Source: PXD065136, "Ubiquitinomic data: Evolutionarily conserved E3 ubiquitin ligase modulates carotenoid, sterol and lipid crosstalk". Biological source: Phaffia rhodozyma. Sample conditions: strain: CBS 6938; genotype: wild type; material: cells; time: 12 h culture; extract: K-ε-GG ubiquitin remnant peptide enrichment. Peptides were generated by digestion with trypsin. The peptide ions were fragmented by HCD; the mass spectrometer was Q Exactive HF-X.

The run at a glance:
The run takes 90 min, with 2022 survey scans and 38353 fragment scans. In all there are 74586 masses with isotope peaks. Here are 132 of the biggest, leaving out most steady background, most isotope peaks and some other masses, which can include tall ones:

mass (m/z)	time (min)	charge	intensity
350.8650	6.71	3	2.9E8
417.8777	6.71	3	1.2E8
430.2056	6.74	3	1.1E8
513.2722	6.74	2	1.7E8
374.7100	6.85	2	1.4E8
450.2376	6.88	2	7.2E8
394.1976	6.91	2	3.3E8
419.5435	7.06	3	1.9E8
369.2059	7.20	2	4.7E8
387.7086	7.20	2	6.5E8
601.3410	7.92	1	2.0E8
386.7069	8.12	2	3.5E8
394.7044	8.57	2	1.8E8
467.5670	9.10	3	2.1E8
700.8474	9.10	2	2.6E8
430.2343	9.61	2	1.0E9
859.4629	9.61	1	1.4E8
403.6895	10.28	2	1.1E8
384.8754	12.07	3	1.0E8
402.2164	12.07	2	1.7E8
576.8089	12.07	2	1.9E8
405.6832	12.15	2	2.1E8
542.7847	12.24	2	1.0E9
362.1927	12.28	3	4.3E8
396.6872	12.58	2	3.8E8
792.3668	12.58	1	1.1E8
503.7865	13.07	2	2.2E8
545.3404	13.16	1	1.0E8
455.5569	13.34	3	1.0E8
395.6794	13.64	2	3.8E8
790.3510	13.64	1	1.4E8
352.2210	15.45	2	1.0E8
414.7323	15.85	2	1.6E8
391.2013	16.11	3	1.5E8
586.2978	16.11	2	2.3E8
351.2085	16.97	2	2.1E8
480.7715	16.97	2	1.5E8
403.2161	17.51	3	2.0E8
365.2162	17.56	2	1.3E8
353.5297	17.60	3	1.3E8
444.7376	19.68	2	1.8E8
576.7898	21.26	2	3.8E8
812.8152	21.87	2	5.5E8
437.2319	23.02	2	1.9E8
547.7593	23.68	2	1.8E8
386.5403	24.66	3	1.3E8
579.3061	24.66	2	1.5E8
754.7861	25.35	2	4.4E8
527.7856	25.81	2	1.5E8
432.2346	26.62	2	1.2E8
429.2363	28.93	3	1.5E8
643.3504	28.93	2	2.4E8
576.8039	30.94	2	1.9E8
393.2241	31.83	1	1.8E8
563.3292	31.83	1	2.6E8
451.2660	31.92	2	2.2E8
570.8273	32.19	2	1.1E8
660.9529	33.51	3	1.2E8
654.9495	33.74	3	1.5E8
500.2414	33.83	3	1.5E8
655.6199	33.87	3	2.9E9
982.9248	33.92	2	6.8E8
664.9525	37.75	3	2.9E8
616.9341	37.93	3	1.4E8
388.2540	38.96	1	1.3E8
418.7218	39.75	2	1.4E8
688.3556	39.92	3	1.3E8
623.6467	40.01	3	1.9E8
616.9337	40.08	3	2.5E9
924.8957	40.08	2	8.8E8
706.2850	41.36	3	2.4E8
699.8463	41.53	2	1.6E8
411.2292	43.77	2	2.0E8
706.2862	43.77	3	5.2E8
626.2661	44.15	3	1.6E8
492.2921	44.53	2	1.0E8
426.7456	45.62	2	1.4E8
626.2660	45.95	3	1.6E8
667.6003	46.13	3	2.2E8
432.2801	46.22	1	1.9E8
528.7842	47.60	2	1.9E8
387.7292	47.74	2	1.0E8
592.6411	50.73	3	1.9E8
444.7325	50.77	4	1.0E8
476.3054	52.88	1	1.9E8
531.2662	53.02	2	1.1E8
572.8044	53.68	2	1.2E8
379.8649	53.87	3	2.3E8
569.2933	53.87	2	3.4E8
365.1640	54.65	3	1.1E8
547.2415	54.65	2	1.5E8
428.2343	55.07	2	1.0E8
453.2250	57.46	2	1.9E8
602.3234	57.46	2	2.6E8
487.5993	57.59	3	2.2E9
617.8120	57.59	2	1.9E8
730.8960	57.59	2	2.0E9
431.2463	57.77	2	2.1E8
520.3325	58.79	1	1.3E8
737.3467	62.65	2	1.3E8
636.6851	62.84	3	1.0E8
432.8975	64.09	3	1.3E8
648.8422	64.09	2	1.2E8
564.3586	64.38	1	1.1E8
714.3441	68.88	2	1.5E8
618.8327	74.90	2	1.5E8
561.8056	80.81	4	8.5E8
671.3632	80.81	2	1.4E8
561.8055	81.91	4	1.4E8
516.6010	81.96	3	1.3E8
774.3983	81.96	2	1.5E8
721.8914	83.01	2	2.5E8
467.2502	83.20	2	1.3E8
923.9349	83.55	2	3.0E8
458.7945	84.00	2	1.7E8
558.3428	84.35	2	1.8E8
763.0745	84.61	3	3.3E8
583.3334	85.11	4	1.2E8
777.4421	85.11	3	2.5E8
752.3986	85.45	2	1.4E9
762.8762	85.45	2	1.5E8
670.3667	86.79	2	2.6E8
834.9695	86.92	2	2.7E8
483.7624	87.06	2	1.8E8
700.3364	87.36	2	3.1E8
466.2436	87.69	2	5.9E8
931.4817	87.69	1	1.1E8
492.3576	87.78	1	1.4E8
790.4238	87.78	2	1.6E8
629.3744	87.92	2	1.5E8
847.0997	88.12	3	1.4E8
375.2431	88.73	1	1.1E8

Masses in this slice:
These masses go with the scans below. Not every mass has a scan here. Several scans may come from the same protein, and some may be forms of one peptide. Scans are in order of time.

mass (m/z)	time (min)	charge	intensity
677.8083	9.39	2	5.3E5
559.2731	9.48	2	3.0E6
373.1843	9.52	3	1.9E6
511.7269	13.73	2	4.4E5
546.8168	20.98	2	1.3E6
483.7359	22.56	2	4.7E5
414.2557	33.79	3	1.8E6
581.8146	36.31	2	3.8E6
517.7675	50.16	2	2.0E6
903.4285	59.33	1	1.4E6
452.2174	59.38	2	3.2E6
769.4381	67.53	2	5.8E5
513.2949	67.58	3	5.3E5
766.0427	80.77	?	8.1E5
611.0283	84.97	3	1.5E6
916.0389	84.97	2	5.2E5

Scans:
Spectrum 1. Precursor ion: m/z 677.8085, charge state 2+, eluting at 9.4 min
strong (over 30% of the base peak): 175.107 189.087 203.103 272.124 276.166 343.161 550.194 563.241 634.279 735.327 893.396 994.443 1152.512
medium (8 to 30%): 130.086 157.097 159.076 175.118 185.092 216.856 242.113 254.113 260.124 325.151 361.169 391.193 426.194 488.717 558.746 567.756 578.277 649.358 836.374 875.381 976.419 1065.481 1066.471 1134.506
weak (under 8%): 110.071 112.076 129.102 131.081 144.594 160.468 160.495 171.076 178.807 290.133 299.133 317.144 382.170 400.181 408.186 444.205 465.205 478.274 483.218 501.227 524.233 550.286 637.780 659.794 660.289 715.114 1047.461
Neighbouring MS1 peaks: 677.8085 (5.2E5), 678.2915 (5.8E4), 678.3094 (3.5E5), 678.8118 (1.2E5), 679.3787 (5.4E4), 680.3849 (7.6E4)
First choice: TTSATGTTAGDDTR (confidence 99%)
Source protein: Ethanolamine-P-transferase GPI11/PIG-F, involved in glycosylphosphatidylinositol anchor biosynthesis (A0A0F7SK22, Phaffia rhodozyma)
Peak assignments: {"internal SA-CO": 131.081, "internal SA": 159.076, "internal TS-H2O": 171.076, "a2": 175.107, "y1": 175.118, "b2-H2O": 185.092, "internal TS": 189.087, "b2": 203.103, "internal TSA-H2O": 242.113, "internal TSA": 260.124, "b3-H2O": 272.124, "y2": 276.166, "b3": 290.133, "internal SATG": 317.144, "b4-H2O": 343.161, "b4": 361.169, "y3": 391.193, "b5-H2O": 444.205, "y10-H2O++": 488.717, "b6-H2O": 501.227, "y11-H2O++": 524.233, "y5": 563.241, "y12-H2O++": 567.756, "y6": 634.279, "y7": 735.327, "y8": 836.374, "y9-H2O": 875.381, "y9": 893.396, "y10": 994.443, "y11-H2O": 1047.461, "y11": 1065.481, "y12-H2O": 1134.506, "y12": 1152.512}

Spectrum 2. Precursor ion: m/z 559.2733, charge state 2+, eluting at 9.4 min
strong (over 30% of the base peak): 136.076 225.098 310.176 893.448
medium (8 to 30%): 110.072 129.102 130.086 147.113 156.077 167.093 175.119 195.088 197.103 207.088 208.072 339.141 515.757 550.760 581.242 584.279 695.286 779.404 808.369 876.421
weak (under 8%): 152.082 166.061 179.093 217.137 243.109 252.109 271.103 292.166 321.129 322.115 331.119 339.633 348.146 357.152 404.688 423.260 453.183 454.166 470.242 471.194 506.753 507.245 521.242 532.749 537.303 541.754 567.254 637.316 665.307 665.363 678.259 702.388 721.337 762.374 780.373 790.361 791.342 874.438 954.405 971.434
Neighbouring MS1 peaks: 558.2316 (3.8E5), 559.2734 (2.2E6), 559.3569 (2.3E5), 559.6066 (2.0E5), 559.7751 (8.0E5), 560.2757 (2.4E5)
First choice: SHNNQNLYK (confidence 99%)
Source protein: Ribosome maturation protein SDO1 (A0A0F7SK10, Phaffia rhodozyma)
Peak assignments: {"imm H": 110.072, "y1-H2O": 129.102, "y1-NH3": 130.086, "imm Y": 136.076, "y1": 147.113, "a2": 197.103, "b2-H2O": 207.088, "b2": 225.098, "internal NQ": 243.109, "internal HN": 252.109, "y2-H2O": 292.166, "y2": 310.176, "b3-H2O": 321.129, "b3-NH3": 322.115, "b3": 339.141, "b6-NH3++": 339.633, "b6++": 348.146, "internal NNQ": 357.152, "b7++": 404.688, "y3": 423.260, "b4": 453.183, "internal NNQN": 471.194, "y8-NH3++": 507.245, "y8++": 515.757, "y4": 537.303, "p-NH3++": 550.760, "b5": 581.242, "y5": 665.363, "b6-NH3": 678.259, "b6": 695.286, "y6-NH3": 762.374, "y6": 779.404, "a7": 780.373, "b7-H2O": 790.361, "b7-NH3": 791.342, "b7": 808.369, "y7-NH3": 876.421, "y7": 893.448, "b8-NH3": 954.405, "b8": 971.434}

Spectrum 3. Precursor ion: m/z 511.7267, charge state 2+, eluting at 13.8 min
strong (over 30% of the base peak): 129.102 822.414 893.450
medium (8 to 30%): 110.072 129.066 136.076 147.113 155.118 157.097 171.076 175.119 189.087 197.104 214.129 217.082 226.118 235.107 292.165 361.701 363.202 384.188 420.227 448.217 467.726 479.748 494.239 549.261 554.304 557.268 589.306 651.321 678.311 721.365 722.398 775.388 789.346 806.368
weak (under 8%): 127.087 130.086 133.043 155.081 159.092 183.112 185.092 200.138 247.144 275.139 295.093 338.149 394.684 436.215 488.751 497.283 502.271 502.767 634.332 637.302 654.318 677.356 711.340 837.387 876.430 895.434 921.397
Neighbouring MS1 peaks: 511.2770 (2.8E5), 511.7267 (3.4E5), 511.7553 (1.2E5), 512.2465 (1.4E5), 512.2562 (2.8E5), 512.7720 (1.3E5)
First choice: TDQEEC[Carbamidomethyl]LK (confidence 99%)
Source protein: Ribosome maturation protein SDO1 (A0A0F7SK10, Phaffia rhodozyma)
Peak assignments: {"y1-H2O": 129.102, "y1-NH3": 130.086, "imm C(cam)": 133.043, "y1": 147.113, "a2": 189.087, "b2": 217.082, "y4++": 275.139, "y6-H2O++": 394.684, "y3": 420.227, "y5": 678.311, "y6-NH3": 789.346, "y6": 806.368, "y7": 921.397}

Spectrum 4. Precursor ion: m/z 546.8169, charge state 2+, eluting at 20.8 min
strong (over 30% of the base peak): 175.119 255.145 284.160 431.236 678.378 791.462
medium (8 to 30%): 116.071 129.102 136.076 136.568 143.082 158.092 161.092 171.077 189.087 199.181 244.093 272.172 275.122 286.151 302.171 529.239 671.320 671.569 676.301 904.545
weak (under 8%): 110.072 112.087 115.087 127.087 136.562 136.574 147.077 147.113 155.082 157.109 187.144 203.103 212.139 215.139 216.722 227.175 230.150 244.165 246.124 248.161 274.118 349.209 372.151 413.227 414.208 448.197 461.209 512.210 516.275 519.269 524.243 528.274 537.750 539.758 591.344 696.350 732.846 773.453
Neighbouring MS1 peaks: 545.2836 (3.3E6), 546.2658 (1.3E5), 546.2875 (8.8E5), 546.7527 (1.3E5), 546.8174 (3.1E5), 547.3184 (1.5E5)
First choice: STLLSK[GG]TTK (confidence 99%)
Source protein: Developmentally regulated gtp-binding protein (A0A0F7SW38, Phaffia rhodozyma)
Peak assignments: {"y1-H2O": 129.102, "y1": 147.113, "a2": 161.092, "b2-H2O": 171.077, "b2": 189.087, "y2-H2O": 230.150, "y2": 248.161, "b3-H2O": 284.160, "b3": 302.171, "y3": 349.209, "y4": 591.344, "y5": 678.378, "y6-H2O": 773.453, "y6": 791.462, "y7": 904.545}

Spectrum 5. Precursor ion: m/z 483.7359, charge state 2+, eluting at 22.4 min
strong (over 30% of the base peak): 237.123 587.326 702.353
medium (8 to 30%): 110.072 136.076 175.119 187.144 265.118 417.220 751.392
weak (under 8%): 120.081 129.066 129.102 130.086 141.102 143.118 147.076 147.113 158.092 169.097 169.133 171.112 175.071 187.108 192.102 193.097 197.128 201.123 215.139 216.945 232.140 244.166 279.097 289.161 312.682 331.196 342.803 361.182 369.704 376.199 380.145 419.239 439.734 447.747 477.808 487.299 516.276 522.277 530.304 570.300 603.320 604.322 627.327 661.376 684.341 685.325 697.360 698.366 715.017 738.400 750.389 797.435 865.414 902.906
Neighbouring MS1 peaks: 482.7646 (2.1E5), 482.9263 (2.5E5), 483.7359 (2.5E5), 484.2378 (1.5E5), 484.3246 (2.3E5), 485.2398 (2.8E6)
First choice: TYDGLQNR (confidence 99%)
Source protein: Serine/threonine specific protein phosphatase PP1, catalytic subunit (A0A0F7SQ22, Phaffia rhodozyma)
Peak assignments: {"imm Y": 136.076, "internal GL-CO": 143.118, "y1-NH3": 158.092, "internal GL": 171.112, "y1": 175.119, "a2": 237.123, "b2": 265.118, "internal YD": 279.097, "y2": 289.161, "b3": 380.145, "y3": 417.220, "y4": 530.304, "y5-NH3": 570.300, "y5": 587.326, "y6-H2O": 684.341, "y6-NH3": 685.325, "y6": 702.353, "y7": 865.414}

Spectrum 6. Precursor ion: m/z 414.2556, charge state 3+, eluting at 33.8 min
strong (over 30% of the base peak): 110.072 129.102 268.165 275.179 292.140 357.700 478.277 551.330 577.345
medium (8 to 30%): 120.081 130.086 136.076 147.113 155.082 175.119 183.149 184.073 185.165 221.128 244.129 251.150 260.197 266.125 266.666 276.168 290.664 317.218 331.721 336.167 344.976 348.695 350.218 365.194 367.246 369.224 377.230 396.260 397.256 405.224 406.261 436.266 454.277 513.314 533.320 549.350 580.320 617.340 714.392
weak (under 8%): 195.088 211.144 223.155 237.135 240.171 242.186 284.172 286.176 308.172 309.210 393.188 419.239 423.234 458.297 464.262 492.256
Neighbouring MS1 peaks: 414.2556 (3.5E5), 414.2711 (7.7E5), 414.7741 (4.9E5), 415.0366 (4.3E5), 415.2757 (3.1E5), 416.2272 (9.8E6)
First choice: LVHQVLPGHLK (confidence 99%)
Source protein: Elongator complex protein 2 (A0A0F7SM53, Phaffia rhodozyma)
Peak assignments: {"imm H": 110.072, "y1-H2O": 129.102, "y1-NH3": 130.086, "y1": 147.113, "a2": 185.165, "y2-H2O": 242.186, "y2": 260.197, "internal LPG": 268.165, "y5++": 276.168, "internal PGH": 292.140, "internal GHL": 308.172, "b3": 350.218, "internal VHQ": 365.194, "y3": 397.256, "internal LPGH": 405.224, "y4-H2O": 436.266, "y4": 454.277, "internal VHQV": 464.262, "b4": 478.277, "a5": 549.350, "y5": 551.330, "b5": 577.345}

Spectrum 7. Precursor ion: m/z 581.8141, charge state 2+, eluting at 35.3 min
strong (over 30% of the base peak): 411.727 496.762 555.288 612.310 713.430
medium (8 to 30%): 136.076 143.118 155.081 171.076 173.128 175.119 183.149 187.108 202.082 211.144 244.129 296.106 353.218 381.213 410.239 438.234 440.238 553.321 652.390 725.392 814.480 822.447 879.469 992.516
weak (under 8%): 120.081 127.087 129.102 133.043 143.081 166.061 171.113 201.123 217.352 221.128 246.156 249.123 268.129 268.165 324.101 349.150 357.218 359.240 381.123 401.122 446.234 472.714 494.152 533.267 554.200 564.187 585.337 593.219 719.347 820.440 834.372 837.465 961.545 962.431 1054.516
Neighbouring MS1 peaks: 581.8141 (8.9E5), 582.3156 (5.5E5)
First choice: SNFTPAELRK (confidence 90%)
Source protein: Importin subunit alpha (A0A0F7SWD6, Phaffia rhodozyma)
Peak assignments: {"imm F": 120.081, "y1-H2O": 129.102, "b2": 202.082, "b3": 349.150, "y6++": 357.218, "y6": 713.430, "y7": 814.480, "y8": 961.545}

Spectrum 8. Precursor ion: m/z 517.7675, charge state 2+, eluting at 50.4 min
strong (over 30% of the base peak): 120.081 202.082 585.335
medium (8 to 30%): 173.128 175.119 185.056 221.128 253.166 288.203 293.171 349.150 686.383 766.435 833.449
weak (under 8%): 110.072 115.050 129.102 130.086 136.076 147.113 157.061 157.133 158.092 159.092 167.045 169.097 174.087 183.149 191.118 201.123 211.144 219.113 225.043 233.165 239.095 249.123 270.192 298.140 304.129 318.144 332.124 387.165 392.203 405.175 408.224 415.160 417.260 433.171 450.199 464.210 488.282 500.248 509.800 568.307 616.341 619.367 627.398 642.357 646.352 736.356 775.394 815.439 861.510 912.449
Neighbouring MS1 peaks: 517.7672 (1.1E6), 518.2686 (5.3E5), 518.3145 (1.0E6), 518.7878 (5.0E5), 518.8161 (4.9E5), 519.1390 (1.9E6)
Compared with scan 7, this peptide measures about 128.09 Da lighter. The peaks in common include that scan's b2 and b3. Moved by the same mass, divided by the ion's charge: scan 7's y6 to 585.335 (y5 here), y6++ to 293.171 (y5++ here), y7 to 686.383 (y6 here), y8 to 833.449 (y7 here).
First choice: SNFTPAELR (confidence 99%)
Source protein: Importin subunit alpha (A0A0F7SWD6, Phaffia rhodozyma)
Peak assignments: {"imm F": 120.081, "y1-NH3": 158.092, "internal PA": 169.097, "a2": 174.087, "y1": 175.119, "b2-NH3": 185.056, "b2": 202.082, "internal FT-CO": 221.128, "internal FT": 249.123, "y2": 288.203, "y5++": 293.171, "internal PAE": 298.140, "b3-NH3": 332.124, "b3": 349.150, "y7-H2O++": 408.224, "b4-NH3": 433.171, "b4": 450.199, "y4": 488.282, "y5-NH3": 568.307, "y5": 585.335, "y6": 686.383, "y7-H2O": 815.439, "y7": 833.449}
Likely interfering peptide: LRFPLPHR, 2+, precursor 518.31. Ions: b2 270.192, b3 417.260, y5 619.367, b5 627.398, y6 766.435, b7 861.510

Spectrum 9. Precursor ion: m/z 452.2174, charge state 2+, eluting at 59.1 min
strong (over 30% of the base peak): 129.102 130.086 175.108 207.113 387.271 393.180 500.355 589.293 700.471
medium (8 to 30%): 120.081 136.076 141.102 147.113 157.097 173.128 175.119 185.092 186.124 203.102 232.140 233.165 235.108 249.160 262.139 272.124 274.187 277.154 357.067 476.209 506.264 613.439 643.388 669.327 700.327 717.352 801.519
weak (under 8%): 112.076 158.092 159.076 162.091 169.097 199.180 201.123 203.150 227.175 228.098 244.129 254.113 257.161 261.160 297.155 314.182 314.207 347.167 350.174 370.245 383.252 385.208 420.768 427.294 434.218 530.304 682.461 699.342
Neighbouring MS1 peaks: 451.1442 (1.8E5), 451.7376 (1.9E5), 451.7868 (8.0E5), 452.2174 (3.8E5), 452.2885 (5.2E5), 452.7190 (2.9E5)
First choice: SFYIMDK (confidence 99%)
Source protein: Importin subunit alpha (A0A0F7SWD6, Phaffia rhodozyma)
Peak assignments: {"imm F": 120.081, "y1-H2O": 129.102, "y1-NH3": 130.086, "imm Y": 136.076, "y1": 147.113, "a2": 207.113, "b2": 235.108, "y2-H2O": 244.129, "y2": 262.139, "y3": 393.180, "y4": 506.264, "y5": 669.327}
Likely interfering peptide: TTSLILVR, 2+, precursor 451.79. Ions: y1 175.119, b2 203.102, y2 274.187, y3 387.271, y4 500.355, y5 613.439, y6 700.471, y7 801.519

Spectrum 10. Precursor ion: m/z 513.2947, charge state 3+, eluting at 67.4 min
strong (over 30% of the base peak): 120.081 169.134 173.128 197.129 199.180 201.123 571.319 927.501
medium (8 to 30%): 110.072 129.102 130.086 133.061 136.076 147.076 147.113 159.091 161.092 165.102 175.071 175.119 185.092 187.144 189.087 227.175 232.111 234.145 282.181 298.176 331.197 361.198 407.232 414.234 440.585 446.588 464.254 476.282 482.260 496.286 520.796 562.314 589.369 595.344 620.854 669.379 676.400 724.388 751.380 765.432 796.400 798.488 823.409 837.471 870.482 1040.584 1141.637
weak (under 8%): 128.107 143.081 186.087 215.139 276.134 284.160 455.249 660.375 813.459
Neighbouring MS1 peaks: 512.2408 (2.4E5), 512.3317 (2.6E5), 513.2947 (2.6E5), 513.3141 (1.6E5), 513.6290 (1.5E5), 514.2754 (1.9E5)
First choice: SIPVTLGGHSLTVTR (confidence 99%)
Source protein: Elongator complex protein 2 (A0A0F7SM53, Phaffia rhodozyma)
Peak assignments: {"imm H": 110.072, "internal PV-CO": 169.134, "a2": 173.128, "y1": 175.119, "internal TL-CO": 187.144, "internal PV": 197.129, "b2": 201.123, "internal TL": 215.139, "b3": 298.176, "y7++": 407.232, "y13+++": 446.588, "y9-H2O++": 455.249, "y9++": 464.254, "y4": 476.282, "y10++": 520.796, "y11-H2O++": 562.314, "y11++": 571.319, "y5": 589.369, "y12++": 620.854, "y13-H2O++": 660.375, "y13++": 669.379, "y6": 676.400, "y7": 813.459, "y8": 870.482, "y9": 927.501, "y10": 1040.584, "y11": 1141.637}

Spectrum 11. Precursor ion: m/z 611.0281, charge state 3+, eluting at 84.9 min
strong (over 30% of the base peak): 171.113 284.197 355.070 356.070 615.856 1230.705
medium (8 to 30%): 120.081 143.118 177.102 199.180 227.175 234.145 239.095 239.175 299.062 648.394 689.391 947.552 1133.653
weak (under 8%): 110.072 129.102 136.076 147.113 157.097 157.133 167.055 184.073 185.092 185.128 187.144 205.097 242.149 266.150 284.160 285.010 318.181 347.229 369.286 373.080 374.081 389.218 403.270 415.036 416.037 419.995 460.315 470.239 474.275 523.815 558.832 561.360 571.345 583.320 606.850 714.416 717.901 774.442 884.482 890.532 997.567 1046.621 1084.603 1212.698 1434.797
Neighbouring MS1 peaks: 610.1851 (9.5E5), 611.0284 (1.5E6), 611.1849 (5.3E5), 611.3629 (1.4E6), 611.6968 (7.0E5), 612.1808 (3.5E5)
First choice: VALIGFPSVGK[GG]STLLSK (confidence 99%)
Source protein: Developmentally regulated gtp-binding protein (A0A0F7SW38, Phaffia rhodozyma)
Peak assignments: {"imm F": 120.081, "y1-H2O": 129.102, "a2": 143.118, "y1": 147.113, "internal VG": 157.097, "internal AL-CO": 157.133, "b2": 171.113, "internal GF-CO": 177.102, "internal PS": 185.092, "internal AL": 185.128, "internal LI-CO": 199.180, "internal GF": 205.097, "internal LI": 227.175, "y2": 234.145, "internal PSV-H2O": 266.150, "internal PSV": 284.160, "b3": 284.197, "internal IGF": 318.181, "y3": 347.229, "y4": 460.315, "y8++": 474.275, "y9++": 523.815, "y5": 561.360, "internal PSVGK[GG]": 583.320, "y11-H2O++": 606.850, "y11++": 615.856, "y6": 648.394, "y12++": 689.391, "y13++": 717.901, "y14++": 774.442, "y7": 890.532, "y8": 947.552, "y9": 1046.621, "y10": 1133.653, "y11-H2O": 1212.698, "y11": 1230.705, "y13": 1434.797}

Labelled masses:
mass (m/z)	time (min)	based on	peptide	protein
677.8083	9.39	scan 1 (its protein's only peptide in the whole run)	TTSATGTTAGDDTR	Ethanolamine-P-transferase GPI11/PIG-F, involved in glycosylphosphatidylinositol anchor biosynthesis (A0A0F7SK22) (rests on one peptide)
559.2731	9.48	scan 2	SHNNQNLYK	Ribosome maturation protein SDO1 (A0A0F7SK10)
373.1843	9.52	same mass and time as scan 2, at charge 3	SHNNQNLYK	Ribosome maturation protein SDO1 (A0A0F7SK10)
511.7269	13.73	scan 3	TDQEEC[Carbamidomethyl]LK	Ribosome maturation protein SDO1 (A0A0F7SK10)
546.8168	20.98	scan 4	STLLSK[GG]TTK	Developmentally regulated gtp-binding protein (A0A0F7SW38)
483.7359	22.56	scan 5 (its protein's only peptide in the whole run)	TYDGLQNR	Serine/threonine specific protein phosphatase PP1, catalytic subunit (A0A0F7SQ22) (rests on one peptide)
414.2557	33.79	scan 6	LVHQVLPGHLK	Elongator complex protein 2 (A0A0F7SM53)
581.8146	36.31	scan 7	SNFTPAELRK	Importin subunit alpha (A0A0F7SWD6)
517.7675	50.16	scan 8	SNFTPAELR	Importin subunit alpha (A0A0F7SWD6)
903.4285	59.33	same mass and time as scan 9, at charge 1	SFYIMDK	Importin subunit alpha (A0A0F7SWD6)
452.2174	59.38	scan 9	SFYIMDK	Importin subunit alpha (A0A0F7SWD6)
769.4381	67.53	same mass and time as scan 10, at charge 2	SIPVTLGGHSLTVTR	Elongator complex protein 2 (A0A0F7SM53)
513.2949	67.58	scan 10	SIPVTLGGHSLTVTR	Elongator complex protein 2 (A0A0F7SM53)
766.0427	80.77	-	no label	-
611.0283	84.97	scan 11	VALIGFPSVGK[GG]STLLSK	Developmentally regulated gtp-binding protein (A0A0F7SW38)
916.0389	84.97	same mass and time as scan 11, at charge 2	VALIGFPSVGK[GG]STLLSK	Developmentally regulated gtp-binding protein (A0A0F7SW38)

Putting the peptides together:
- Scans 2 and 3: 2 peptides of Ribosome maturation protein SDO1 (A0A0F7SK10, Phaffia rhodozyma). These scans cover residues 79-86 and 102-110 of its 252 residues.
- Scans 4 and 11: 2 peptides of Developmentally regulated gtp-binding protein (A0A0F7SW38, Phaffia rhodozyma). These scans cover residues 65-84 of its 366 residues.
- Scans 6 and 10: 2 peptides of Elongator complex protein 2 (A0A0F7SM53, Phaffia rhodozyma). These scans cover residues 51-61 and 708-722 of its 915 residues.
- Scans 7, 8 and 9: 3 peptides of Importin subunit alpha (A0A0F7SWD6, Phaffia rhodozyma). These scans cover residues 18-27 and 487-493 of its 534 residues.